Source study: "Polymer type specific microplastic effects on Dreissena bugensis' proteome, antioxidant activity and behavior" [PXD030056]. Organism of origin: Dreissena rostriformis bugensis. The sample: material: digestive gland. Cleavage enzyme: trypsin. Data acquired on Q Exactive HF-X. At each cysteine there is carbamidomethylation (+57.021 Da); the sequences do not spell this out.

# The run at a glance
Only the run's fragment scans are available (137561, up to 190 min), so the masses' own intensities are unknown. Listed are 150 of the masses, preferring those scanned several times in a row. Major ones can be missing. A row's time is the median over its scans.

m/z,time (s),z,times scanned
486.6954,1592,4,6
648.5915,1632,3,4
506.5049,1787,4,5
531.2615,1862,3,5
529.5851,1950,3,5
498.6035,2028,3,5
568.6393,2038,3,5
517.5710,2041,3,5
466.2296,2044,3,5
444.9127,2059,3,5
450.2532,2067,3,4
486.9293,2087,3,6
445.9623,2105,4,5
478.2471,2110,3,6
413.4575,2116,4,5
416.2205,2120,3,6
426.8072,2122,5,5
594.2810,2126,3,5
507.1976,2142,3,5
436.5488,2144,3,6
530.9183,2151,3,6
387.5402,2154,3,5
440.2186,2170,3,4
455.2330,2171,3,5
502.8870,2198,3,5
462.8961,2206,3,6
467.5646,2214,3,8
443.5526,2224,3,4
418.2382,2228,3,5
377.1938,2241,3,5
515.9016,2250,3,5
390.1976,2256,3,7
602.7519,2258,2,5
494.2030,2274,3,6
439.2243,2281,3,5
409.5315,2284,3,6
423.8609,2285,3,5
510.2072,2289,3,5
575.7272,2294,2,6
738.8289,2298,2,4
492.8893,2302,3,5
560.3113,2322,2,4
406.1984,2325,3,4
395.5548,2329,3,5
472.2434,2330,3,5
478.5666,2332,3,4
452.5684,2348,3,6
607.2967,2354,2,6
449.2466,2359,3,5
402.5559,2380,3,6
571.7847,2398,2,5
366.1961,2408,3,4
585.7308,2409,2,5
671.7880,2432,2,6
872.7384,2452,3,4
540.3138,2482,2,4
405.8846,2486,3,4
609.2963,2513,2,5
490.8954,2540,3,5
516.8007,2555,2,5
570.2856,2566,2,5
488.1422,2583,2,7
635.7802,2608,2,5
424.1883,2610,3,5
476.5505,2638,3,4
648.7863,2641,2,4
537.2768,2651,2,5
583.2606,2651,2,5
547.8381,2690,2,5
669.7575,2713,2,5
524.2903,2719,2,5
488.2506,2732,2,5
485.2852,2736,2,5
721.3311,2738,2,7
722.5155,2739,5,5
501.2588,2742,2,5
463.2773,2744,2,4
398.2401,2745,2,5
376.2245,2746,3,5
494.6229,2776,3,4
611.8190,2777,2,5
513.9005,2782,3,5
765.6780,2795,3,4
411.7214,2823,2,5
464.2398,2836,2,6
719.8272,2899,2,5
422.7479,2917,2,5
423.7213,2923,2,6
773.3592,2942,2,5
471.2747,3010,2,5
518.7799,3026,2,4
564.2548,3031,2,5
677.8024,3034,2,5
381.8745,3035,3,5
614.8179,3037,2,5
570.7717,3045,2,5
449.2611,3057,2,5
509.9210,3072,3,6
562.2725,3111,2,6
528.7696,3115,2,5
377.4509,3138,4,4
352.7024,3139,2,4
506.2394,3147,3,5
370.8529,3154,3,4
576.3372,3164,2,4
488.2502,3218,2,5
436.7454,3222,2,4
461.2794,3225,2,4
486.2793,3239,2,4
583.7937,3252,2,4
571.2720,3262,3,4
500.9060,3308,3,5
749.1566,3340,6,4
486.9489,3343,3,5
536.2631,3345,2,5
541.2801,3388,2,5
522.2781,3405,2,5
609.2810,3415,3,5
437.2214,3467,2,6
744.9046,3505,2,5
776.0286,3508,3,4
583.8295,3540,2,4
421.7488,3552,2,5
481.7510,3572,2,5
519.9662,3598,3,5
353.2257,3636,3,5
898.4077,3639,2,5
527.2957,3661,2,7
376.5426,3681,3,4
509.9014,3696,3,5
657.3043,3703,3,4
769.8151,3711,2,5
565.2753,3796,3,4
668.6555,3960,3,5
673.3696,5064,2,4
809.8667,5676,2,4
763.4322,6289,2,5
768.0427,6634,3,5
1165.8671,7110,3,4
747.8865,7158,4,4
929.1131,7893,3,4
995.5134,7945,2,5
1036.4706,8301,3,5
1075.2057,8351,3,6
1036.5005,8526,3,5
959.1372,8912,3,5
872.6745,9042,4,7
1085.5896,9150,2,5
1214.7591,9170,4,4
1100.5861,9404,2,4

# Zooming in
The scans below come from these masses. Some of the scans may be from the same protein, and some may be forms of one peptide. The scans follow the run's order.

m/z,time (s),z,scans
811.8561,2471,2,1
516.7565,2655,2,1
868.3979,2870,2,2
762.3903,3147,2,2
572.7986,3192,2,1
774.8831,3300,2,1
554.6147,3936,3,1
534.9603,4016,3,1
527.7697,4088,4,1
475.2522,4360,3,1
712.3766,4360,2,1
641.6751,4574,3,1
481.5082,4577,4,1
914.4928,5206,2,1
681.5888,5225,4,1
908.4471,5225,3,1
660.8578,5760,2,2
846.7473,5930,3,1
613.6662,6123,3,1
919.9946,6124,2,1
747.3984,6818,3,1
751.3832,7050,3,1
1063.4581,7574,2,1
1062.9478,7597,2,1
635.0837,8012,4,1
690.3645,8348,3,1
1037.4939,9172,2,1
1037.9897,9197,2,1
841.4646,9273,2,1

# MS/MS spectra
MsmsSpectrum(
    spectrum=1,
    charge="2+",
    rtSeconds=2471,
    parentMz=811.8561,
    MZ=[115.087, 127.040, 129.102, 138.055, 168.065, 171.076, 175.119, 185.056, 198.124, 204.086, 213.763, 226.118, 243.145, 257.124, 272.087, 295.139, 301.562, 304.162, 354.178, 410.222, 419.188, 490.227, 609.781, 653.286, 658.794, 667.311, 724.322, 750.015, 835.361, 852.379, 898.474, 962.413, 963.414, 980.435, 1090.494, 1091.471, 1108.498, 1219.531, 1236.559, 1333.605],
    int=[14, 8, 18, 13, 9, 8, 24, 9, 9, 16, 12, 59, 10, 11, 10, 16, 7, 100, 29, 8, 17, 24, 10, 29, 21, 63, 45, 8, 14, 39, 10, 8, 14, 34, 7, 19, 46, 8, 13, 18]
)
Matched peaks:
| m/z | ion |
|---|---|
| 175.119 | y1 +R |
| 304.162 | y2 +E |
| 419.188 | y3 +D |
| 490.227 | y4 +A |
| 653.286 | y5 +Y |
| 724.322 | y6 +A |
| 852.379 | y7 +Q |
| 980.435 | y8 +Q |
| 1108.498 | y9 +Q |
| 1236.559 | y10 +Q |
| 1333.605 | y11 +P |
| 667.311 | y11^2 |
| 835.361 | y7-NH3 |
| 963.414 | y8-NH3 |
| 1090.494 | y9-H2O |
| 1091.471 | y9-NH3 |
| 1219.531 | y10-NH3 |
| 609.781 | y10-H2O^2 |
| 658.794 | y11-NH3^2 |
| 185.056 | b2-H2O |
| 272.087 | b3-H2O |
| 198.124 | internal PQ-CO |
| 226.118 | internal PQ |
| 257.124 | internal QQ |
| 354.178 | internal PQQ |
Peptide candidates:
1. DSSPQQQQAYADER - 99%
Protein: C2 domain-containing protein (DPMN_051086, A0A9D4CID8, Dreissena polymorpha)

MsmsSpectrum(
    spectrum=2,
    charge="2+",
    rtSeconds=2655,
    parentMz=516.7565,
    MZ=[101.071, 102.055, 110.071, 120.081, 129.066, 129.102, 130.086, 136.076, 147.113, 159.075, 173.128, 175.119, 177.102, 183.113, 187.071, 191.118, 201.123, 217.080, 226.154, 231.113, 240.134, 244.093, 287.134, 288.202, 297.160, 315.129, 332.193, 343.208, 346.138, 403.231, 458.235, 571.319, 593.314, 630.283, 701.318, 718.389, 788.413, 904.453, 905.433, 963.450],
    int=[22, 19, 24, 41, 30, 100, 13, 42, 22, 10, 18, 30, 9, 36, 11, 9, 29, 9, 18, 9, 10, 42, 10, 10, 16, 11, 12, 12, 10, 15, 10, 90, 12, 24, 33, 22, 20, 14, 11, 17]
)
Matched peaks:
| m/z | ion |
|---|---|
| 147.113 | y1 +K |
| 332.193 | y3 +GQ |
| 403.231 | y4 +A |
| 571.319 | y6 +PA |
| 718.389 | y7 +F |
| 904.453 | y9 +DA |
| 129.066 | b2 +GA |
| 244.093 | b3 +D |
| 315.129 | b4 +A |
| 630.283 | b7 +FPA |
| 701.318 | b8 +A |
| 129.102 | y1-H2O |
| 130.086 | y1-NH3 |
| 101.071 | a2 |
| 287.134 | a4 |
| 159.075 | internal AD-CO |
| 187.071 | internal AD |
| 240.134 | internal PAA |
| 120.081 | imm(F) |
Peptide candidates:
1. GADAFPAAGQK - 99%
Protein: UV excision repair protein RAD23 (DPMN_084729, A0A9D4BJI7, Dreissena polymorpha)

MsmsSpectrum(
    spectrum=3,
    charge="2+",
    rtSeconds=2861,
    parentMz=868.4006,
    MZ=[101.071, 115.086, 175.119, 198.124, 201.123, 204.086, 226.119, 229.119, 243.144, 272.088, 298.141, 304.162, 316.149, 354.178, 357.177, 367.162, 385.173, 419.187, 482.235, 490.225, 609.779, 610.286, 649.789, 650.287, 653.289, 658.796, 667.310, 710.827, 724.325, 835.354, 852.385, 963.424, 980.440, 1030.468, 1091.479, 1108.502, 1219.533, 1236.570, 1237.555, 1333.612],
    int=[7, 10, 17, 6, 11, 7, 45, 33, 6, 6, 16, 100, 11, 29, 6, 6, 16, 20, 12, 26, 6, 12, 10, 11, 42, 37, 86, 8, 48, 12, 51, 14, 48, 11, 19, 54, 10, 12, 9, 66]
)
Relative to scan 1, the neutral mass is about 113.09 Da heavier. The peaks in common include scan 1's y5, y6, y7, y8, y9, y10, y11 and y11^2.
Matched peaks:
| m/z | ion |
|---|---|
| 175.119 | y1 +R |
| 304.162 | y2 +E |
| 419.187 | y3 +D |
| 490.225 | y4 +A |
| 653.289 | y5 +Y |
| 724.325 | y6 +A |
| 852.385 | y7 +Q |
| 980.440 | y8 +Q |
| 1108.502 | y9 +Q |
| 1236.570 | y10 +Q |
| 1333.612 | y11 +P |
| 667.310 | y11^2 |
| 710.827 | y12^2 +S |
| 229.119 | b2 +ID |
| 316.149 | b3 +S |
| 835.354 | y7-NH3 |
| 963.424 | y8-NH3 |
| 1091.479 | y9-NH3 |
| 1219.533 | y10-NH3 |
| 609.779 | y10-H2O^2 |
| 658.796 | y11-NH3^2 |
| 298.141 | b3-H2O |
| 385.173 | b4-H2O |
| 610.286 | b6-H2O |
| 201.123 | a2 |
| 198.124 | internal PQ-CO |
| 226.119 | internal PQ |
| 354.178 | internal PQQ |
| 482.235 | internal PQQQ |
| 101.071 | imm(Q) |
Peptide candidates:
1. IDSSPQQQQAYADER - 99%
Protein: C2 domain-containing protein (DPMN_051086, A0A9D4CID8, Dreissena polymorpha)

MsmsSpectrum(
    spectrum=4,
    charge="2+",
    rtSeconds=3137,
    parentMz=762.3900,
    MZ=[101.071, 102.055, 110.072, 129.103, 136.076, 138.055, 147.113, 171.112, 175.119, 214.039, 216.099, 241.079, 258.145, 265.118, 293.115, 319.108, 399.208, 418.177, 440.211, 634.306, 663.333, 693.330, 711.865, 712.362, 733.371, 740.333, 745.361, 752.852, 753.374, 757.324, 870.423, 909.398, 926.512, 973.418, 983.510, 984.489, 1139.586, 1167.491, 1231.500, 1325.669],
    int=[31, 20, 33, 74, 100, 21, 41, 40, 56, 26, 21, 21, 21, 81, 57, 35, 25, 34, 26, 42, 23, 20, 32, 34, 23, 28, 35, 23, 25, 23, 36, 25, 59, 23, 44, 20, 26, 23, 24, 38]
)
Matched peaks:
| m/z | ion |
|---|---|
| 147.113 | y1 +K |
| 634.306 | y5 |
| 733.371 | y6 +V |
| 870.423 | y7 +H |
| 983.510 | y8 +I |
| 1139.586 | y10 +GV |
| 1325.669 | y12 +GE |
| 663.333 | y12^2 |
| 711.865 | y13^2 +P |
| 129.103 | y1-H2O |
| 258.145 | y2-H2O |
| 171.112 | a2 |
| 753.374 | precursor-H2O^2 |
| 440.211 | internal PGEGV |
| 101.071 | imm(Q) |
| 102.055 | imm(E) |
| 110.072 | imm(H) |
| 712.362 | y13^2+i |
Peptide candidates:
1. TPGEGVIHVTQEEK - 99%
Protein: UV excision repair protein RAD23 (DPMN_084729, A0A9D4BJI7, Dreissena polymorpha)

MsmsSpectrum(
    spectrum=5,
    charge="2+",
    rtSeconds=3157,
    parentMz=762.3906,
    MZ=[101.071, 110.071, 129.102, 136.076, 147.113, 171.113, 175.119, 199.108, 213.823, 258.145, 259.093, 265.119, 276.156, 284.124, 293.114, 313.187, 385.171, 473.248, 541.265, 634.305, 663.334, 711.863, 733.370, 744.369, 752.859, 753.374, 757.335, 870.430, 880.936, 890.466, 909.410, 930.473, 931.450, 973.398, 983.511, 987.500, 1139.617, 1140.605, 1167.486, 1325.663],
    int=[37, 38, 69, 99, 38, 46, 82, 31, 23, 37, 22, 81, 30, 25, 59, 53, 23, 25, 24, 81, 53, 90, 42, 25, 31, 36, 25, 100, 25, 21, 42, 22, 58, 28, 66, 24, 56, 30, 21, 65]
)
Same precursor as scan 4 and at about the same time. Shared peaks include scan 4's y1, y5, y6, y7, y8, y12, y12^2 and y13^2.
Matched peaks:
| m/z | ion |
|---|---|
| 147.113 | y1 +K |
| 276.156 | y2 +E |
| 634.305 | y5 +TQE |
| 733.370 | y6 +V |
| 870.430 | y7 +H |
| 983.511 | y8 +I |
| 1139.617 | y10 +GV |
| 1325.663 | y12 +GE |
| 663.334 | y12^2 |
| 711.863 | y13^2 +P |
| 199.108 | b2 +TP |
| 385.171 | b4 +GE |
| 541.265 | b6 +GV |
| 890.466 | b9 +IHV |
| 129.102 | y1-H2O |
| 258.145 | y2-H2O |
| 171.113 | a2 |
| 753.374 | precursor-H2O^2 |
| 259.093 | internal EE |
| 284.124 | internal PGE |
| 101.071 | imm(Q) |
| 110.071 | imm(H) |
Peptide candidates:
1. TPGEGVIHVTQEEK - 99%
Protein: UV excision repair protein RAD23 (DPMN_084729, A0A9D4BJI7, Dreissena polymorpha)

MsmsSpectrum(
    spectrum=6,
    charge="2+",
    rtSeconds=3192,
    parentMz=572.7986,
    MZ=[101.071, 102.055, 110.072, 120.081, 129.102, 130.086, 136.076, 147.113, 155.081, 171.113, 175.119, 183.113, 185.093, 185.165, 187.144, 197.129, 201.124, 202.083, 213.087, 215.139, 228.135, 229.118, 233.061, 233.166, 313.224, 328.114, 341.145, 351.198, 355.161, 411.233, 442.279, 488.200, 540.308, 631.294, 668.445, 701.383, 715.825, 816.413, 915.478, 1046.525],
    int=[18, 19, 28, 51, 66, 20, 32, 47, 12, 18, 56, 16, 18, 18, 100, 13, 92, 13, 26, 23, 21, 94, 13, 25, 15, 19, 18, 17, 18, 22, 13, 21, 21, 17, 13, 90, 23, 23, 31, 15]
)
Matched peaks:
| m/z | ion |
|---|---|
| 147.113 | y1 +K |
| 701.383 | y6 |
| 351.198 | y6^2 |
| 816.413 | y7 +D |
| 915.478 | y8 +V |
| 229.118 | b2 +VE |
| 129.102 | y1-H2O |
| 130.086 | y1-NH3 |
| 201.124 | a2 |
| 355.161 | internal PEQ |
| 101.071 | imm(Q) |
| 102.055 | imm(E) |
Peptide candidates:
1. VEVDPEQTVK via the M+1 peak - 85%
Protein: UV excision repair protein RAD23 (DPMN_084729, A0A9D4BJI7, Dreissena polymorpha)

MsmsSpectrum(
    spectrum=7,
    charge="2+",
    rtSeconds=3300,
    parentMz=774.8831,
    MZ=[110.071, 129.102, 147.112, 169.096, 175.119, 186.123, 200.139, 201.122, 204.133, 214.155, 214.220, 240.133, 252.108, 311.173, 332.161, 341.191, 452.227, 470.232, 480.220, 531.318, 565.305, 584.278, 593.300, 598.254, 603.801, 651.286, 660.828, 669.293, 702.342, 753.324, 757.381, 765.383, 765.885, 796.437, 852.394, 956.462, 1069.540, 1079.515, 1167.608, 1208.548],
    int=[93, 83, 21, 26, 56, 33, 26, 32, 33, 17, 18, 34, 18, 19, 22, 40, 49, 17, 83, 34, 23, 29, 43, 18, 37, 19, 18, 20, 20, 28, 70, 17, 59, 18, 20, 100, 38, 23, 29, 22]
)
Matched peaks:
| m/z | ion |
|---|---|
| 147.112 | y1 +K |
| 204.133 | y2 +G |
| 341.191 | y3 +H |
| 470.232 | y4 +E |
| 584.278 | y5 +N |
| 796.437 | y7 +VI |
| 956.462 | y8 +C |
| 1069.540 | y9 +I |
| 603.801 | y10^2 +H |
| 660.828 | y11^2 +N |
| 480.220 | b4 |
| 593.300 | b5 +I |
| 753.324 | b6 +C |
| 852.394 | b7 +V |
| 1079.515 | b9 +IN |
| 1208.548 | b10 +E |
| 129.102 | y1-H2O |
| 186.123 | y2-H2O |
| 452.227 | y4-H2O |
| 201.122 | a2 |
| 565.305 | a5 |
| 765.885 | precursor-H2O^2 |
| 252.108 | internal NH |
| 110.071 | imm(H) |
Peptide candidates:
1. DLNHICVINEHGK - 99%
Protein: Hypoxanthine phosphoribosyltransferase (DPMN_058387, A0A9D4C1X7, Dreissena polymorpha)

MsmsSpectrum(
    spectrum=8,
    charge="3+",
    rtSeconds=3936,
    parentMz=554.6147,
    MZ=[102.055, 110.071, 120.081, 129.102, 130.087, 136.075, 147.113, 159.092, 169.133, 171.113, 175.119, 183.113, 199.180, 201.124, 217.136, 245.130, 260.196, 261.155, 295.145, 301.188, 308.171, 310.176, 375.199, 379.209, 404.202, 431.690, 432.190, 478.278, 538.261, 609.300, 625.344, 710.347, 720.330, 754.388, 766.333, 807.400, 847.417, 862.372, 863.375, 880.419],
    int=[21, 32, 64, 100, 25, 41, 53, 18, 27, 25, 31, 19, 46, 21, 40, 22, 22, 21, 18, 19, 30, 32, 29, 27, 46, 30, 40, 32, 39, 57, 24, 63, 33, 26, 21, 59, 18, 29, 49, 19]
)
Matched peaks:
| m/z | ion |
|---|---|
| 147.113 | y1 +K |
| 261.155 | y3 +GG |
| 375.199 | y4 +N |
| 538.261 | y5 +Y |
| 609.300 | y6 +A |
| 710.347 | y7 +T |
| 807.400 | y8 +P |
| 404.202 | y8^2 |
| 171.113 | b2 +IG |
| 308.171 | b3 +H |
| 379.209 | b4 +A |
| 478.278 | b5 +V |
| 625.344 | b6 +F |
| 754.388 | b7 +E |
| 129.102 | y1-H2O |
| 130.087 | y1-NH3 |
| 102.055 | imm(E) |
| 110.071 | imm(H) |
| 120.081 | imm(F) |
| 136.075 | imm(Y) |
Peptide candidates:
1. IGHAVFETPTAYNGGK - 99%
Protein: C2 domain-containing protein (DPMN_051086, A0A9D4CID8, Dreissena polymorpha)

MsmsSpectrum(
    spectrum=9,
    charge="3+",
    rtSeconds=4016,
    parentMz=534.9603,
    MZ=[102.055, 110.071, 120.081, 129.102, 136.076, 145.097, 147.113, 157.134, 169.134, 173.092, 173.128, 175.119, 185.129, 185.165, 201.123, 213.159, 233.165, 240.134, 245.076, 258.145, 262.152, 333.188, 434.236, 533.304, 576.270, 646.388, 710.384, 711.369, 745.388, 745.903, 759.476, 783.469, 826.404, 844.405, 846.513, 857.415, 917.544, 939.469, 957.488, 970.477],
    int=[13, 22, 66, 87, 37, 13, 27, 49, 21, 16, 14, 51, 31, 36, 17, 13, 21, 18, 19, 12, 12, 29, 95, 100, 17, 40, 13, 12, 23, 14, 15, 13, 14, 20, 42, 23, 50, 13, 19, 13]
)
Matched peaks:
| m/z | ion |
|---|---|
| 175.119 | y1 +R |
| 333.188 | y3 +GT |
| 434.236 | y4 +T |
| 533.304 | y5 +V |
| 646.388 | y6 +I |
| 759.476 | y7 +L |
| 846.513 | y8 +S |
| 917.544 | y9 +A |
| 185.129 | b2 +IA |
| 844.405 | b8 |
| 957.488 | b9 +L |
| 157.134 | a2 |
| 173.128 | internal SL-CO |
| 185.165 | internal IV-CO |
| 201.123 | internal SL |
| 213.159 | internal IV |
| 240.134 | internal EK-H2O |
| 245.076 | internal DE |
| 258.145 | internal EK |
| 102.055 | imm(E) |
Peptide candidates:
1. IADEEKASLIVTGTR - 99%
Protein: UspA domain-containing protein (DPMN_118415, A0A9D4JLN6, Dreissena polymorpha)

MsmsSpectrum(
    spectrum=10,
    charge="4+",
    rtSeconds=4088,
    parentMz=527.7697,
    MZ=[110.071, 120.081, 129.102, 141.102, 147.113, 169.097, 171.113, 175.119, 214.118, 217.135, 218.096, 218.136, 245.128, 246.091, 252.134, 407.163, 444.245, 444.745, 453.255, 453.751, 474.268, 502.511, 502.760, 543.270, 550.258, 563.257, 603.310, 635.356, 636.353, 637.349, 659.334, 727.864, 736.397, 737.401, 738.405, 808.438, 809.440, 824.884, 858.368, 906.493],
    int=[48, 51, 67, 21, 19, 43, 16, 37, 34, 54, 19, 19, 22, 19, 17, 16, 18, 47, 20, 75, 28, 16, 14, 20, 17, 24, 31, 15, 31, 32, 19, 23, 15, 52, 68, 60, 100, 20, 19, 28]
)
Matched peaks:
| m/z | ion |
|---|---|
| 175.119 | y1 +R |
| 474.268 | y4 +AID |
| 603.310 | y5 +E |
| 659.334 | y11^2 |
| 727.864 | y12^2 +H |
| 502.511 | y18^4 |
| 171.113 | a2 |
| 110.071 | imm(H) |
| 502.760 | y18^4+i |
Peptide candidates:
1. TPGEGVIHVTQEEKEAIDR - 90%
Protein: UV excision repair protein RAD23 (DPMN_084729, A0A9D4BJI7, Dreissena polymorpha)

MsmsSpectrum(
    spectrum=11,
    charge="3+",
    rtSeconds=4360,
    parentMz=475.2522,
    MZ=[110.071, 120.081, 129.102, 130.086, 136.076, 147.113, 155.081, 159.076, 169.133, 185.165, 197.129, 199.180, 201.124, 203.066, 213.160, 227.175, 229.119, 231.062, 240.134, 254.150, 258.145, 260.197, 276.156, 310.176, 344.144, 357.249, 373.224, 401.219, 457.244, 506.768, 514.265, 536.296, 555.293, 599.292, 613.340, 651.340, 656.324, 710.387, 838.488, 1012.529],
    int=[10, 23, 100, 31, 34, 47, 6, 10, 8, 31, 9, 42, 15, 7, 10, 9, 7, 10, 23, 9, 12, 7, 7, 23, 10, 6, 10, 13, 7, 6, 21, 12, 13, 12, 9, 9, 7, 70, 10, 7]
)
Matched peaks:
| m/z | ion |
|---|---|
| 147.113 | y1 +K |
| 310.176 | y2 +Y |
| 457.244 | y3 +F |
| 514.265 | y4 +G |
| 613.340 | y5 +V |
| 710.387 | y6 +P |
| 838.488 | y7 +K |
| 599.292 | y10^2 +DDE |
| 227.175 | b2 +IL |
| 129.102 | y1-H2O |
| 130.086 | y1-NH3 |
| 199.180 | a2 |
| 169.133 | internal PV-CO |
| 197.129 | internal PV |
| 201.124 | internal LD-CO |
| 203.066 | internal DD-CO |
| 229.119 | internal LD |
| 231.062 | internal DD |
| 240.134 | internal EK-H2O |
| 254.150 | internal PVG |
| 258.145 | internal EK |
| 344.144 | internal LDD |
| 401.219 | internal PVGF |
| 120.081 | imm(F) |
| 136.076 | imm(Y) |
Peptide candidates:
1. ILDDEKPVGFYK - 99%
Protein: UV excision repair protein RAD23 (DPMN_084729, A0A9D4BJI7, Dreissena polymorpha)

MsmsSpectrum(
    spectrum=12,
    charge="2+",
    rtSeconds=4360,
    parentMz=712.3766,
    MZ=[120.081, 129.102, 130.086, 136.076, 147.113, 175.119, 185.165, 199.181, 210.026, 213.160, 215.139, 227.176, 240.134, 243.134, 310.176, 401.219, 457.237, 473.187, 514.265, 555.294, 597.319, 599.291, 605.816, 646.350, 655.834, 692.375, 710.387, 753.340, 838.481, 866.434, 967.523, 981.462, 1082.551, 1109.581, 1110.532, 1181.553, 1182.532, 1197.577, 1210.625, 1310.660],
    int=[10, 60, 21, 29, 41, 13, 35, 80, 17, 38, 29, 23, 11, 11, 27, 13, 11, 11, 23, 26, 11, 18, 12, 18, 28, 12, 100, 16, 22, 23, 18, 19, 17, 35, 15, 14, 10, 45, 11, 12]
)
Same neutral mass as scan 11, at another charge and at about the same time. Recurring here: that scan's b2, y1, y2, y4, y6, y7 and y10^2.
Matched peaks:
| m/z | ion |
|---|---|
| 147.113 | y1 +K |
| 310.176 | y2 +Y |
| 514.265 | y4 +GF |
| 710.387 | y6 +PV |
| 838.481 | y7 +K |
| 1082.551 | y9 +DE |
| 1197.577 | y10 +D |
| 599.291 | y10^2 |
| 1310.660 | y11 +L |
| 655.834 | y11^2 |
| 227.176 | b2 +IL |
| 129.102 | y1-H2O |
| 130.086 | y1-NH3 |
| 199.181 | a2 |
| 401.219 | internal PVGF |
| 473.187 | internal LDDE |
| 120.081 | imm(F) |
| 136.076 | imm(Y) |
Peptide candidates:
1. ILDDEKPVGFYK - 99%
Protein: UV excision repair protein RAD23 (DPMN_084729, A0A9D4BJI7, Dreissena polymorpha)

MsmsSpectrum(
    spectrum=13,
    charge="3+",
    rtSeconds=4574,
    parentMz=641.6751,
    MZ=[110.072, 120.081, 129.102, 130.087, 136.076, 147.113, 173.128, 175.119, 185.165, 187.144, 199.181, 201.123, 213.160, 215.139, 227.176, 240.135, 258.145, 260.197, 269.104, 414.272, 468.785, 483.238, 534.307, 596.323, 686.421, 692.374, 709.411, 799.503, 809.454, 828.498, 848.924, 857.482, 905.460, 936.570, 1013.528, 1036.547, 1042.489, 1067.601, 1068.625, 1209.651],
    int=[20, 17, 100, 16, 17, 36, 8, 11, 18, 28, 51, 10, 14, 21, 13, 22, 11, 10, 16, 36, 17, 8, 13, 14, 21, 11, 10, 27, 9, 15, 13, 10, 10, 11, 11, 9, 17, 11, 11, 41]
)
Against scan 12, the neutral mass is about 499.26 Da heavier. Shared peaks include scan 12's b2 and y1. Moved by the same mass, divided by the ion's charge: that scan's y4 to 1013.528 (y8 here), y6 to 1209.651 (y10 here), y10^2 to 848.924 (y14^2 here), y11^2 to 905.460 (y15^2 here).
Matched peaks:
| m/z | ion |
|---|---|
| 147.113 | y1 +K |
| 1013.528 | y8 |
| 1209.651 | y10 +PV |
| 848.924 | y14^2 |
| 905.460 | y15^2 +L |
| 227.176 | b2 +IL |
| 129.102 | y1-H2O |
| 130.087 | y1-NH3 |
| 258.145 | y2-H2O |
| 596.323 | y10-H2O^2 |
| 199.181 | a2 |
| 692.374 | internal PVGFYK |
| 120.081 | imm(F) |
| 136.076 | imm(Y) |
Peptide candidates:
1. ILDDEKPVGFYKIEEK - 90%
Protein: UV excision repair protein RAD23 (DPMN_084729, A0A9D4BJI7, Dreissena polymorpha)

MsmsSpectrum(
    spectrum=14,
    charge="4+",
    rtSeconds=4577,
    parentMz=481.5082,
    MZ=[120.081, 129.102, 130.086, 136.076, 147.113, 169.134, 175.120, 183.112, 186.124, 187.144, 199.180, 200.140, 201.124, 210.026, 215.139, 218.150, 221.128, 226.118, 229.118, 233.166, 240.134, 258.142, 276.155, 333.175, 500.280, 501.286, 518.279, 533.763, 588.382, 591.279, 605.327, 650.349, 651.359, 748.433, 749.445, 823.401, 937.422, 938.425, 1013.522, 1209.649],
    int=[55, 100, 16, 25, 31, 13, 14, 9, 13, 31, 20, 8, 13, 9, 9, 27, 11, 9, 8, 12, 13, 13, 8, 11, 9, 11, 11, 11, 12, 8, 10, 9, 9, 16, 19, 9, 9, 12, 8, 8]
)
Same neutral mass as scan 13, at another charge and at about the same time. Recurring here: that scan's y1, y8 and y10.
Matched peaks:
| m/z | ion |
|---|---|
| 147.113 | y1 +K |
| 276.155 | y2 +E |
| 518.279 | y4 +IE |
| 1013.522 | y8 |
| 1209.649 | y10 +PV |
| 605.327 | y10^2 |
| 129.102 | y1-H2O |
| 130.086 | y1-NH3 |
| 258.142 | y2-H2O |
| 199.180 | a2 |
| 120.081 | imm(F) |
| 136.076 | imm(Y) |
Peptide candidates:
1. ILDDEKPVGFYKIEEK - 90%
Protein: UV excision repair protein RAD23 (DPMN_084729, A0A9D4BJI7, Dreissena polymorpha)

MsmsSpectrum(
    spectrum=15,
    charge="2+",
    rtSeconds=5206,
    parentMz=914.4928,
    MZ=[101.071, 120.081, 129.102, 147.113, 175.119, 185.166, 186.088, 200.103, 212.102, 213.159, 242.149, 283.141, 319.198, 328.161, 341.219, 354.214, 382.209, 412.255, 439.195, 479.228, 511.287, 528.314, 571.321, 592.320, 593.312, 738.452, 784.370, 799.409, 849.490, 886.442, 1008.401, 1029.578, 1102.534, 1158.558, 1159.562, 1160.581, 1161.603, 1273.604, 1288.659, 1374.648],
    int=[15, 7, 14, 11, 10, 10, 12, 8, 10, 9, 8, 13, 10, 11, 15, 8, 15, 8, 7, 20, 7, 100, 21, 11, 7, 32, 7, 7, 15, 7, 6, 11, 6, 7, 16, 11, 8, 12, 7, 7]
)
Matched peaks:
| m/z | ion |
|---|---|
| 147.113 | y1 +K |
| 528.314 | y5 |
| 738.452 | y7 +PI |
| 1029.578 | y9 +YQ |
| 1288.659 | y11 +QM |
| 213.159 | b2 +VL |
| 341.219 | b3 +Q |
| 412.255 | b4 +A |
| 799.409 | b7 +QQM |
| 129.102 | y1-H2O |
| 511.287 | y5-NH3 |
| 849.490 | y8-NH3 |
| 185.166 | a2 |
| 186.088 | internal AN |
| 200.103 | internal QA |
| 242.149 | internal LQ |
| 283.141 | internal PAN |
| 328.161 | internal QAQ |
| 382.209 | internal PANV |
| 101.071 | imm(Q) |
Peptide candidates:
1. VLQAQQMYQPIPANVK - 99%
Protein: C2 domain-containing protein (DPMN_051086, A0A9D4CID8, Dreissena polymorpha)

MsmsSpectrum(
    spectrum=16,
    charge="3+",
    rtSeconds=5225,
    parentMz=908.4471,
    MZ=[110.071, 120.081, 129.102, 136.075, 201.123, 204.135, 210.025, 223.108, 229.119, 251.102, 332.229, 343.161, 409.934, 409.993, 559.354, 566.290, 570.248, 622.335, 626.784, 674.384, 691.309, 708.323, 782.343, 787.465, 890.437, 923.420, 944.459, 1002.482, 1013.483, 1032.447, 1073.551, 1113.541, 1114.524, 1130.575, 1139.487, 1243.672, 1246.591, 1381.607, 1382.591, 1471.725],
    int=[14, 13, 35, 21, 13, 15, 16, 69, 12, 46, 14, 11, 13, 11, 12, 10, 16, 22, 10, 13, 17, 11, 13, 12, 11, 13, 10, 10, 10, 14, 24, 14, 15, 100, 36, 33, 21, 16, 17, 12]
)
Matched peaks:
| m/z | ion |
|---|---|
| 204.135 | y2 +GK |
| 332.229 | y3 +K |
| 559.354 | y5 +NL |
| 674.384 | y6 +D |
| 787.465 | y7 +L |
| 1073.551 | y10 +GDN |
| 1130.575 | y11 +G |
| 1243.672 | y12 +I |
| 622.335 | y12^2 |
| 251.102 | b2 +SY |
| 708.323 | b6 |
| 923.420 | b8 +QS |
| 1139.487 | b10 +SE |
| 570.248 | b10^2 |
| 626.784 | b11^2 +I |
| 1381.607 | b12 +E |
| 691.309 | b12^2 |
| 129.102 | y1-H2O |
| 1113.541 | y11-NH3 |
| 223.108 | a2 |
| 201.123 | internal EV-CO |
| 229.119 | internal EV |
| 343.161 | internal DNL |
| 136.075 | imm(Y) |
Peptide candidates:
1. SYVDDKQSSEIEVIGGDNLDNLKGK - 99%
Protein: Hypoxanthine phosphoribosyltransferase (DPMN_058387, A0A9D4C1X7, Dreissena polymorpha)

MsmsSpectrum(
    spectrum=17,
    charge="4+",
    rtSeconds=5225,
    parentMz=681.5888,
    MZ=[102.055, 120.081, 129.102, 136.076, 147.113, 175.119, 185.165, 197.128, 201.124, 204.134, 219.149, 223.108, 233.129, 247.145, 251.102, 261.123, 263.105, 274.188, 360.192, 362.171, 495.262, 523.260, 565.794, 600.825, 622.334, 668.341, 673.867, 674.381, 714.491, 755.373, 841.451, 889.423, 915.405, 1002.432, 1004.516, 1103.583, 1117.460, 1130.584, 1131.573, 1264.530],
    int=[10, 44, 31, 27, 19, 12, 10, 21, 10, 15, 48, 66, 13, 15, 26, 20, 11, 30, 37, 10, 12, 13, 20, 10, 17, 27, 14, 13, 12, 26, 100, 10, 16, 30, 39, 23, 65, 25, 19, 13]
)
Same neutral mass as scan 16, in a different charge state and at about the same time. The peaks in common include scan 16's b2, y2, y6, y11 and y12^2.
Matched peaks:
| m/z | ion |
|---|---|
| 147.113 | y1 +K |
| 204.134 | y2 +G |
| 674.381 | y6 |
| 1130.584 | y11 |
| 565.794 | y11^2 |
| 622.334 | y12^2 +I |
| 251.102 | b2 +SY |
| 129.102 | y1-H2O |
| 223.108 | a2 |
| 102.055 | imm(E) |
| 136.076 | imm(Y) |
Peptide candidates:
1. SYVDDKQSSEIEVIGGDNLDNLKGK - 90%
Protein: Hypoxanthine phosphoribosyltransferase (DPMN_058387, A0A9D4C1X7, Dreissena polymorpha)

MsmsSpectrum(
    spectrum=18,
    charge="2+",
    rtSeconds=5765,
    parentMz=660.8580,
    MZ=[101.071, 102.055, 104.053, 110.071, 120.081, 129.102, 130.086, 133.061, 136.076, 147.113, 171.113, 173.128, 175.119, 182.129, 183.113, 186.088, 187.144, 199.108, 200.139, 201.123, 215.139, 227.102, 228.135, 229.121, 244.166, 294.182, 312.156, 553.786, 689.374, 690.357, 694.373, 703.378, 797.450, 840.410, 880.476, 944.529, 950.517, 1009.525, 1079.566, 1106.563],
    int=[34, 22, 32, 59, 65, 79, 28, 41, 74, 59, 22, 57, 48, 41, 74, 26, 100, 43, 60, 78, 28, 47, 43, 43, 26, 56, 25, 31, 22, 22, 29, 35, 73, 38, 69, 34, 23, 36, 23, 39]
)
Matched peaks:
| m/z | ion |
|---|---|
| 147.113 | y1 +K |
| 694.373 | y6 |
| 880.476 | y8 +SV |
| 1009.525 | y9 +E |
| 1106.563 | y10 +P |
| 553.786 | y10^2 |
| 215.139 | b2 +TI |
| 129.102 | y1-H2O |
| 130.086 | y1-NH3 |
| 200.139 | y2-H2O |
| 201.123 | y2-NH3 |
| 294.182 | b3-H2O |
| 187.144 | a2 |
| 102.055 | imm(E) |
| 120.081 | imm(F) |
Peptide candidates:
1. TIPESVFLESAK - 90%
Protein: Malic enzyme (DPMN_050770, A0A9D4CI71, Dreissena polymorpha)

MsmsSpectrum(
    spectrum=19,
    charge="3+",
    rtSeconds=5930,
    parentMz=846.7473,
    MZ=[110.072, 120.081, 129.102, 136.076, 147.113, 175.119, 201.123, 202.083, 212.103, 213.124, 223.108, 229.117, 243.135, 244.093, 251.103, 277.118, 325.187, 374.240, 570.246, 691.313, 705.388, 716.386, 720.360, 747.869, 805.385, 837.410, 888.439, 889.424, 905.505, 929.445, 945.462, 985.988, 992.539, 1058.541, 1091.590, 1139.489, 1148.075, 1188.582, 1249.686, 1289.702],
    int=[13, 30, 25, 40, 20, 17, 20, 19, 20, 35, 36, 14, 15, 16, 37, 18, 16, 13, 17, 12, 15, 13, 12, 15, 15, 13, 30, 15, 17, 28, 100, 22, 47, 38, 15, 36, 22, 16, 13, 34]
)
Relative to scan 16, this peptide measures about 185.10 Da lighter. Shared peaks include scan 16's b2, b10, b10^2 and b12^2. Shifted by that mass: that scan's y10 to 888.439 (y8 here), y11 to 945.462 (y9 here).
Matched peaks:
| m/z | ion |
|---|---|
| 147.113 | y1 +K |
| 374.240 | y3 +NL |
| 716.386 | y6 +NLD |
| 888.439 | y8 +GD |
| 945.462 | y9 +G |
| 1058.541 | y10 +I |
| 251.103 | b2 +SY |
| 1139.489 | b10 |
| 570.246 | b10^2 |
| 691.313 | b12^2 +IE |
| 129.102 | y1-H2O |
| 223.108 | a2 |
| 201.123 | internal EV-CO |
| 229.117 | internal EV |
| 243.135 | internal EI |
| 136.076 | imm(Y) |
Peptide candidates:
1. SYVDDKQSSEIEVIGGDNLDNLK - 90%
Protein: Hypoxanthine phosphoribosyltransferase (DPMN_058387, A0A9D4C1X7, Dreissena polymorpha)

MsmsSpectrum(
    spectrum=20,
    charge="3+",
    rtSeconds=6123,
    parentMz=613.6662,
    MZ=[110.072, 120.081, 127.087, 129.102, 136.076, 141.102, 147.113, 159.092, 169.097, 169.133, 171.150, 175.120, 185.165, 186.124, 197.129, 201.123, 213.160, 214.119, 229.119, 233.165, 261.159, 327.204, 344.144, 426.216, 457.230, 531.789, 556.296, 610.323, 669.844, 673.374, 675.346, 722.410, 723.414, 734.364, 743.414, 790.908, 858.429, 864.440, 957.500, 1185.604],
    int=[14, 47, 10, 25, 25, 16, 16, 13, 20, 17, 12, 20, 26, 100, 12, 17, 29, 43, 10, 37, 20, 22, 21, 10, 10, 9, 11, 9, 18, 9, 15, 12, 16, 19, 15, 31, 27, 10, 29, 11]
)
Matched peaks:
| m/z | ion |
|---|---|
| 147.113 | y1 +K |
| 743.414 | y7 |
| 858.429 | y8 +D |
| 957.500 | y9 +V |
| 1185.604 | y11 +DI |
| 214.119 | b2 +NV |
| 327.204 | b3 +L |
| 129.102 | y1-H2O |
| 186.124 | a2 |
| 344.144 | internal VED |
| 457.230 | internal VEDI |
| 110.072 | imm(H) |
Peptide candidates:
1. NVLVVEDIVDSGHTITK - 90%
Protein: Hypoxanthine phosphoribosyltransferase (DPMN_058387, A0A9D4C1X7, Dreissena polymorpha)

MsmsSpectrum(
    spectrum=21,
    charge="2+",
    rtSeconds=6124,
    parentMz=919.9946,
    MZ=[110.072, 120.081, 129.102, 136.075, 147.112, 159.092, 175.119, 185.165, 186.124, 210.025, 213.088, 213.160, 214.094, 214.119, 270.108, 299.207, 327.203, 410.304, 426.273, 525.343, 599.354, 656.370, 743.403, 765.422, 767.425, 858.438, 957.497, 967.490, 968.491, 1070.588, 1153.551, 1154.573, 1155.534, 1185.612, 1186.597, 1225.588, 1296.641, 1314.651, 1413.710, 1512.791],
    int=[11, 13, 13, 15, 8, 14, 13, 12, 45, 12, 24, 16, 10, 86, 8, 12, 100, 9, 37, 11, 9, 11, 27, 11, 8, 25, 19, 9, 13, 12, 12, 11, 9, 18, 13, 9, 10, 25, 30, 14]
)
The same neutral mass as scan 20, in a different charge state and at about the same time. The peaks in common include scan 20's b2, b3, y1, y7, y8, y9 and y11.
Matched peaks:
| m/z | ion |
|---|---|
| 147.112 | y1 +K |
| 599.354 | y5 |
| 656.370 | y6 +G |
| 743.403 | y7 +S |
| 858.438 | y8 +D |
| 957.497 | y9 +V |
| 1070.588 | y10 +I |
| 1185.612 | y11 +D |
| 1314.651 | y12 +E |
| 1413.710 | y13 +V |
| 1512.791 | y14 +V |
| 214.119 | b2 +NV |
| 327.203 | b3 +L |
| 426.273 | b4 +V |
| 525.343 | b5 +V |
| 129.102 | y1-H2O |
| 1296.641 | y12-H2O |
| 186.124 | a2 |
| 299.207 | a3 |
| 185.165 | internal VL-CO |
| 213.160 | internal VL |
| 110.072 | imm(H) |
Peptide candidates:
1. NVLVVEDIVDSGHTITK - 99%
Protein: Hypoxanthine phosphoribosyltransferase (DPMN_058387, A0A9D4C1X7, Dreissena polymorpha)

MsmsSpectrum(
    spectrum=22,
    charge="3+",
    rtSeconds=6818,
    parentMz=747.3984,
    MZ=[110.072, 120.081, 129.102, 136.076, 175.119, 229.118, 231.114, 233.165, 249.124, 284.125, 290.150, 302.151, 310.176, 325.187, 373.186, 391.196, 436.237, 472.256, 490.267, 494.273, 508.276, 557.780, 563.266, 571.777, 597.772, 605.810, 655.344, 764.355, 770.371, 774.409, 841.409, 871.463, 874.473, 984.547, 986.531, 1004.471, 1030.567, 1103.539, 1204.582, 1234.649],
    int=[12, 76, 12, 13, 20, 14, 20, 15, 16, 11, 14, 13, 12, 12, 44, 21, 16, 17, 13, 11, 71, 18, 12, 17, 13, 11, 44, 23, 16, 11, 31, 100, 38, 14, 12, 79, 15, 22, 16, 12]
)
Matched peaks:
| m/z | ion |
|---|---|
| 175.119 | y1 +R |
| 774.409 | y7 |
| 871.463 | y8 +P |
| 436.237 | y8^2 |
| 984.547 | y9 +I |
| 571.777 | b9^2 |
| 563.266 | b9-NH3^2 |
| 110.072 | imm(H) |
| 136.076 | imm(Y) |
Peptide candidates:
1. HYEKDLENILIPSGLINDR via the M+1 peak - 90%
Protein: Hypoxanthine phosphoribosyltransferase (DPMN_058387, A0A9D4C1X7, Dreissena polymorpha)

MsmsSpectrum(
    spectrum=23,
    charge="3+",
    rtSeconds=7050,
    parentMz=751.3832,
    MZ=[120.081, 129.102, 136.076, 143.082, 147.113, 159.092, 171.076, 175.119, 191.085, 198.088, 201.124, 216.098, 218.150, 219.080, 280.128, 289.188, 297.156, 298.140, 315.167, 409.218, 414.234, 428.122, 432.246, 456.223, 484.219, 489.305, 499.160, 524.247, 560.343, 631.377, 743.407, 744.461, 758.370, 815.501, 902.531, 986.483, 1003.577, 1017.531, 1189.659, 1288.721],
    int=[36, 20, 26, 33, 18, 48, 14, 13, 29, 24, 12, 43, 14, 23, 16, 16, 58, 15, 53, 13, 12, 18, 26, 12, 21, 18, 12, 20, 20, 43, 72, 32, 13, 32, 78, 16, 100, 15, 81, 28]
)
Matched peaks:
| m/z | ion |
|---|---|
| 147.113 | y1 +K |
| 432.246 | y4 +PTS |
| 409.218 | y8^2 |
| 1017.531 | y18^2 |
| 219.080 | b2 +SM |
| 129.102 | y1-H2O |
| 159.092 | y3-H2O^2 |
| 414.234 | y4-H2O |
| 191.085 | a2 |
| 120.081 | imm(F) |
Peptide candidates:
1. SMAEFNERPIIFALSNPTSK - 60%
Protein: Malic enzyme (DPMN_050770, A0A9D4CI71, Dreissena polymorpha), if the peptide is right

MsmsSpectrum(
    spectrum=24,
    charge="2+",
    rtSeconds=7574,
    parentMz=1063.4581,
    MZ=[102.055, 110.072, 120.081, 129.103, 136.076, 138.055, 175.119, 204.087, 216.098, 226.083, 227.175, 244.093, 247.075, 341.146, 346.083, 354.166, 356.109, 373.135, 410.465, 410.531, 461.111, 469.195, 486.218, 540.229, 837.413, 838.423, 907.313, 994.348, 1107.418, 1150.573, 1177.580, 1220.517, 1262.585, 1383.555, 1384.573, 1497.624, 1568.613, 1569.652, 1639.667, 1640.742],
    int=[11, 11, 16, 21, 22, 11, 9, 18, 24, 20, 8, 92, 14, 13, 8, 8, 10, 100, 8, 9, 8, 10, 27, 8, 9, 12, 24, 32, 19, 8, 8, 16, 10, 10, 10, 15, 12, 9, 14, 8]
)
Matched peaks:
| m/z | ion |
|---|---|
| 907.313 | y8 |
| 994.348 | y9 +S |
| 1107.418 | y10 +L |
| 1220.517 | y11 +L |
| 1383.555 | y12 +Y |
| 1497.624 | y13 +N |
| 1639.667 | y15 +AA |
| 244.093 | b2 +NE |
| 373.135 | b3 +E |
| 486.218 | b4 +L |
| 226.083 | b2-H2O |
| 356.109 | b3-NH3 |
| 469.195 | b4-NH3 |
| 540.229 | b5-NH3 |
| 216.098 | a2 |
| 227.175 | internal LL |
| 461.111 | internal DDDD |
| 102.055 | imm(E) |
| 110.072 | imm(H) |
| 120.081 | imm(F) |
| 136.076 | imm(Y) |
Peptide candidates:
1. NEELAANYLLSHGFDDDDS via the M+1 peak - 99%
Protein: UV excision repair protein RAD23 (DPMN_084729, A0A9D4BJI7, Dreissena polymorpha)

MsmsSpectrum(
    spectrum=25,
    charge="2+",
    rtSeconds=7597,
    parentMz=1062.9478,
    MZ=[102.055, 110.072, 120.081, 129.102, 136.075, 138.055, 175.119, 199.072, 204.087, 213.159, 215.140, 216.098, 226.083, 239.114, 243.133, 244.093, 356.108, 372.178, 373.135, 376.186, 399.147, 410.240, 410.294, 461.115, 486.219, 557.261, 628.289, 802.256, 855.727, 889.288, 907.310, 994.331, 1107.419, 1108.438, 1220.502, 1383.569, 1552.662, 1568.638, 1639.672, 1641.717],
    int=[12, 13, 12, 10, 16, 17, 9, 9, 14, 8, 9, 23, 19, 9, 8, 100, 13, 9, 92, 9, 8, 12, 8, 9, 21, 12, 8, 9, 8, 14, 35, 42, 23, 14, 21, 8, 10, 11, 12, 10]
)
Matched peaks:
| m/z | ion |
|---|---|
| 907.310 | y8 |
| 994.331 | y9 +S |
| 1107.419 | y10 +L |
| 1220.502 | y11 +L |
| 1383.569 | y12 +Y |
| 1568.638 | y14 +AN |
| 1639.672 | y15 +A |
| 244.093 | b2 +NE |
| 373.135 | b3 +E |
| 486.219 | b4 +L |
| 557.261 | b5 +A |
| 628.289 | b6 +A |
| 889.288 | y8-H2O |
| 226.083 | b2-H2O |
| 356.108 | b3-NH3 |
| 216.098 | a2 |
| 215.140 | internal EL-CO |
| 243.133 | internal EL |
| 372.178 | internal EEL |
| 461.115 | internal DDDD |
| 102.055 | imm(E) |
| 110.072 | imm(H) |
| 120.081 | imm(F) |
| 136.075 | imm(Y) |
Peptide candidates:
1. NEELAANYLLSHGFDDDDS - 99%
Protein: UV excision repair protein RAD23 (DPMN_084729, A0A9D4BJI7, Dreissena polymorpha)

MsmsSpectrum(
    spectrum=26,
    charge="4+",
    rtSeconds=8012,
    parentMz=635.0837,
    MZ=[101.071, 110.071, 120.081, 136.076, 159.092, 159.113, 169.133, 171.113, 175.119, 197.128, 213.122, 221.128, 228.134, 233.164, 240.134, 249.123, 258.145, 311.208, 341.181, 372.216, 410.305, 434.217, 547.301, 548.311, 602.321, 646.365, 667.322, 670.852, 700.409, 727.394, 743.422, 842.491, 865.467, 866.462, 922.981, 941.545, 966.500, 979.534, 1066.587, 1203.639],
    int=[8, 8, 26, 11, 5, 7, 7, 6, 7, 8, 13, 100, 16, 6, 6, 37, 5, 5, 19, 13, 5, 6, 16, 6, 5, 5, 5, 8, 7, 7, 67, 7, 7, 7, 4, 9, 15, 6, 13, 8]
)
Matched peaks:
| m/z | ion |
|---|---|
| 175.119 | y1 +R |
| 434.217 | y3 +VC |
| 547.301 | y4 +L |
| 646.365 | y5 +V |
| 743.422 | y6 +P |
| 372.216 | y6^2 |
| 842.491 | y7 +V |
| 1066.587 | y9 +SH |
| 1203.639 | y10 +H |
| 602.321 | y10^2 |
| 670.852 | y11^2 +H |
| 727.394 | y12^2 +I |
| 865.467 | y14^2 +YI |
| 922.981 | y15^2 +D |
| 966.500 | y16^2 +S |
| 249.123 | b2 +TF |
| 221.128 | a2 |
| 169.133 | internal VP-CO |
| 171.113 | internal LG |
| 197.128 | internal VP |
| 240.134 | internal LGS-H2O |
| 258.145 | internal LGS |
| 110.071 | imm(H) |
| 120.081 | imm(F) |
| 136.076 | imm(Y) |
Peptide candidates:
1. TFLGSVSDYIIHHSHVPVLVCR via the M+1 peak - 99%
Protein: UspA domain-containing protein (DPMN_118415, A0A9D4JLN6, Dreissena polymorpha)

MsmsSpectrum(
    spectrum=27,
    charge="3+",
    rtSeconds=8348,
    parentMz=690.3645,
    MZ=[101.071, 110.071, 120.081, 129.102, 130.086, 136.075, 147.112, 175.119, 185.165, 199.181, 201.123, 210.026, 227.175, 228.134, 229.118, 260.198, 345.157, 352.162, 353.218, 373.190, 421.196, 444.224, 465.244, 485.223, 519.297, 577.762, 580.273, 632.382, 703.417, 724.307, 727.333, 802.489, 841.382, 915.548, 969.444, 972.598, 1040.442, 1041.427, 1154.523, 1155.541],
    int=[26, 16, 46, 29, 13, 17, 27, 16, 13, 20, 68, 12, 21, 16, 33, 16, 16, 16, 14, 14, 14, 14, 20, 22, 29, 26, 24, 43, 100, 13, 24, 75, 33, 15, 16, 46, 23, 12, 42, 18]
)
Matched peaks:
| m/z | ion |
|---|---|
| 147.112 | y1 +K |
| 260.198 | y2 +L |
| 519.297 | y4 +CV |
| 632.382 | y5 +L |
| 703.417 | y6 +A |
| 802.489 | y7 +V |
| 972.598 | y9 +GL |
| 229.118 | b2 +DI |
| 465.244 | b4 +VH |
| 580.273 | b5 +D |
| 727.333 | b6 +F |
| 841.382 | b7 +N |
| 421.196 | b7^2 |
| 969.444 | b8 +Q |
| 485.223 | b8^2 |
| 1154.523 | b10 +QG |
| 577.762 | b10^2 |
| 129.102 | y1-H2O |
| 130.086 | y1-NH3 |
| 201.123 | a2 |
| 345.157 | internal ALC |
| 352.162 | internal VHD |
| 373.190 | internal LCV |
| 101.071 | imm(Q) |
| 110.071 | imm(H) |
| 120.081 | imm(F) |
Peptide candidates:
1. DIVHDFNQQGLVALCVLK - 99%
Protein: Hypoxanthine phosphoribosyltransferase (DPMN_058387, A0A9D4C1X7, Dreissena polymorpha)

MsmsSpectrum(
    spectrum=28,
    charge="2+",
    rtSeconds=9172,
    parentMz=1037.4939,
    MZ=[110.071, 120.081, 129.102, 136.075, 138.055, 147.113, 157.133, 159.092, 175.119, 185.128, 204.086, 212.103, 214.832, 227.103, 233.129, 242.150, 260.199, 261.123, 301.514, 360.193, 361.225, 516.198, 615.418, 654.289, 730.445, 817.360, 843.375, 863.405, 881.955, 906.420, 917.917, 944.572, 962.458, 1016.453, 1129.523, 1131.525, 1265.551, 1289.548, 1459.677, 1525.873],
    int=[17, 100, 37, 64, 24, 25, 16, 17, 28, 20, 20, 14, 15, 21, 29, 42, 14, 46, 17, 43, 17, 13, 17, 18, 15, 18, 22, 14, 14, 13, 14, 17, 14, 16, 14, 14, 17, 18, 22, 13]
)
Matched peaks:
| m/z | ion |
|---|---|
| 147.113 | y1 +K |
| 654.289 | y5 |
| 817.360 | y6 +Y |
| 1016.453 | y8 +QA |
| 1129.523 | y9 +I |
| 1289.548 | y10 +C |
| 1459.677 | y12 +GL |
| 843.375 | y14^2 +PE |
| 185.128 | b2 +AL |
| 242.150 | b3 +G |
| 129.102 | y1-H2O |
| 157.133 | a2 |
| 227.103 | internal PE |
| 120.081 | imm(F) |
| 136.075 | imm(Y) |
Peptide candidates:
1. ALGFPEGLCIQAYFACEK - 99%
Protein: UV excision repair protein RAD23 (DPMN_084729, A0A9D4BJI7, Dreissena polymorpha)

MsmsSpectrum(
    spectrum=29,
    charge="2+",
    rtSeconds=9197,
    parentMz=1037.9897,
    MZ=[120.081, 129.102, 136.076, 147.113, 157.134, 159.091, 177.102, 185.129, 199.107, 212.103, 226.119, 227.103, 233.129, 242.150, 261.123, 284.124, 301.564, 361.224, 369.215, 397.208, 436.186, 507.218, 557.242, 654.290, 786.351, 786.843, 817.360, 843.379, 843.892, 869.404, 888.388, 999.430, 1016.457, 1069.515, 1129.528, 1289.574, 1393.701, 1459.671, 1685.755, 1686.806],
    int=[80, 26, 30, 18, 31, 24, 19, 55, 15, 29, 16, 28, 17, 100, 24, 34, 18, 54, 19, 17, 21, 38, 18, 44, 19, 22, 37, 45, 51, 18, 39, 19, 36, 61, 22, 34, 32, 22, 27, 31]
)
Matched peaks:
| m/z | ion |
|---|---|
| 147.113 | y1 +K |
| 436.186 | y3 +CE |
| 507.218 | y4 +A |
| 654.290 | y5 +F |
| 817.360 | y6 +Y |
| 888.388 | y7 +A |
| 1016.457 | y8 +Q |
| 1129.528 | y9 +I |
| 1289.574 | y10 +C |
| 1459.671 | y12 +GL |
| 1685.755 | y14 +PE |
| 843.379 | y14^2 |
| 185.129 | b2 +AL |
| 242.150 | b3 +G |
| 129.102 | y1-H2O |
| 999.430 | y8-NH3 |
| 786.351 | y13-NH3^2 |
| 157.134 | a2 |
| 199.107 | internal PE-CO |
| 227.103 | internal PE |
| 284.124 | internal PEG |
| 397.208 | internal PEGL |
| 557.242 | internal PEGLC |
| 120.081 | imm(F) |
| 136.076 | imm(Y) |
Peptide candidates:
1. ALGFPEGLCIQAYFACEK via the M+1 peak - 99%
Protein: UV excision repair protein RAD23 (DPMN_084729, A0A9D4BJI7, Dreissena polymorpha)

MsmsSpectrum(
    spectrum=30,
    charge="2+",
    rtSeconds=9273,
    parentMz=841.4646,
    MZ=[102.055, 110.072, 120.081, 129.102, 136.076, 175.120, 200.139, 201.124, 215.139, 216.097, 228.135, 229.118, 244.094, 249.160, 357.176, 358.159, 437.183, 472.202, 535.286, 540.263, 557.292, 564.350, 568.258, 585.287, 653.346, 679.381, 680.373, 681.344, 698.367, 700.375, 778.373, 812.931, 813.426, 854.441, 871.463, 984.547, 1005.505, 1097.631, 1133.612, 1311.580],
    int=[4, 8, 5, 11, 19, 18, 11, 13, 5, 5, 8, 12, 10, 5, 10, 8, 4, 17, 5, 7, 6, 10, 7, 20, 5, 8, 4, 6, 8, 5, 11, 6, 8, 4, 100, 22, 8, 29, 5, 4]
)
Matched peaks:
| m/z | ion |
|---|---|
| 175.120 | y1 +R |
| 871.463 | y8 |
| 984.547 | y9 +I |
| 1097.631 | y10 +L |
| 229.118 | b2 +DL |
| 358.159 | b3 +E |
| 472.202 | b4 +N |
| 585.287 | b5 +I |
| 698.367 | b6 +L |
| 854.441 | y8-NH3 |
| 568.258 | b5-NH3 |
| 681.344 | b6-NH3 |
| 201.124 | a2 |
| 557.292 | a5 |
| 200.139 | internal NI-CO |
| 216.097 | internal EN-CO |
| 228.135 | internal NI |
| 244.094 | internal EN |
| 357.176 | internal LEN |
| 102.055 | imm(E) |
Peptide candidates:
1. DLENILIPSGLINDR - 90%
Protein: Hypoxanthine phosphoribosyltransferase (DPMN_058387, A0A9D4C1X7, Dreissena polymorpha)

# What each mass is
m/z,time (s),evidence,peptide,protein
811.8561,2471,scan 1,DSSPQQQQAYADER,C2 domain-containing protein (A0A9D4CID8)
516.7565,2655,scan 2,GADAFPAAGQK,UV excision repair protein RAD23 (A0A9D4BJI7)
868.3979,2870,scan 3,IDSSPQQQQAYADER,C2 domain-containing protein (A0A9D4CID8)
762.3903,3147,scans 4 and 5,TPGEGVIHVTQEEK,UV excision repair protein RAD23 (A0A9D4BJI7)
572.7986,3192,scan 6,VEVDPEQTVK via the M+1 peak,UV excision repair protein RAD23 (A0A9D4BJI7)
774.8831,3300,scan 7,DLNHICVINEHGK,Hypoxanthine phosphoribosyltransferase (A0A9D4C1X7)
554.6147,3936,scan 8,IGHAVFETPTAYNGGK,C2 domain-containing protein (A0A9D4CID8)
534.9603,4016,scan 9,IADEEKASLIVTGTR,UspA domain-containing protein (A0A9D4JLN6)
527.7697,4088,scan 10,TPGEGVIHVTQEEKEAIDR,UV excision repair protein RAD23 (A0A9D4BJI7)
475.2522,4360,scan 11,ILDDEKPVGFYK,UV excision repair protein RAD23 (A0A9D4BJI7)
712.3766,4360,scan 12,ILDDEKPVGFYK,UV excision repair protein RAD23 (A0A9D4BJI7)
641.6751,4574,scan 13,ILDDEKPVGFYKIEEK,UV excision repair protein RAD23 (A0A9D4BJI7)
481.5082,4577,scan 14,ILDDEKPVGFYKIEEK,UV excision repair protein RAD23 (A0A9D4BJI7)
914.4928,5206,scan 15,VLQAQQMYQPIPANVK,C2 domain-containing protein (A0A9D4CID8)
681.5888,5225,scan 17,SYVDDKQSSEIEVIGGDNLDNLKGK,Hypoxanthine phosphoribosyltransferase (A0A9D4C1X7)
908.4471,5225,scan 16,SYVDDKQSSEIEVIGGDNLDNLKGK,Hypoxanthine phosphoribosyltransferase (A0A9D4C1X7)
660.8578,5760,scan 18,TIPESVFLESAK,Malic enzyme (A0A9D4CI71)
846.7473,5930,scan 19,SYVDDKQSSEIEVIGGDNLDNLK,Hypoxanthine phosphoribosyltransferase (A0A9D4C1X7)
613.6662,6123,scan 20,NVLVVEDIVDSGHTITK,Hypoxanthine phosphoribosyltransferase (A0A9D4C1X7)
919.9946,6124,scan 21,NVLVVEDIVDSGHTITK,Hypoxanthine phosphoribosyltransferase (A0A9D4C1X7)
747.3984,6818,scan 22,HYEKDLENILIPSGLINDR via the M+1 peak,Hypoxanthine phosphoribosyltransferase (A0A9D4C1X7)
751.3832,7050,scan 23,SMAEFNERPIIFALSNPTSK (uncertain),"Malic enzyme (A0A9D4CI71), if the peptide is right"
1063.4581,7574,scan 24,NEELAANYLLSHGFDDDDS via the M+1 peak,UV excision repair protein RAD23 (A0A9D4BJI7)
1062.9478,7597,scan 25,NEELAANYLLSHGFDDDDS,UV excision repair protein RAD23 (A0A9D4BJI7)
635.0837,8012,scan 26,TFLGSVSDYIIHHSHVPVLVCR via the M+1 peak,UspA domain-containing protein (A0A9D4JLN6)
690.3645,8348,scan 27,DIVHDFNQQGLVALCVLK,Hypoxanthine phosphoribosyltransferase (A0A9D4C1X7)
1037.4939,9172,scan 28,ALGFPEGLCIQAYFACEK,UV excision repair protein RAD23 (A0A9D4BJI7)
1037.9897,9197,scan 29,ALGFPEGLCIQAYFACEK via the M+1 peak,UV excision repair protein RAD23 (A0A9D4BJI7)
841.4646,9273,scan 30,DLENILIPSGLINDR,Hypoxanthine phosphoribosyltransferase (A0A9D4C1X7)

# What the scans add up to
- Scans 1, 3, 8 and 15: 4 peptides of C2 domain-containing protein (DPMN_051086, A0A9D4CID8, Dreissena polymorpha). These scans cover residues 29-43, 47-62 and 91-106 of its 210 residues.
- Scans 2, 4, 5, 6, 10, 11, 12, 13, 14, 24, 25, 28 and 29: 8 peptides of UV excision repair protein RAD23 (DPMN_084729, A0A9D4BJI7, Dreissena polymorpha). These scans cover residues 15-24, 35-45, 52-67, 347-365 and 368-404 of its 404 residues.
- Scans 7, 16, 17, 19, 20, 21, 22, 27 and 30: 7 peptides of Hypoxanthine phosphoribosyltransferase (DPMN_058387, A0A9D4C1X7, Dreissena polymorpha). These scans cover residues 26-44, 51-68, 103-144 and 200-212 of its 217 residues.
- Scans 9 and 26: 2 peptides of UspA domain-containing protein (DPMN_118415, A0A9D4JLN6, Dreissena polymorpha). These scans cover residues 79-93 and 101-122 of its 126 residues.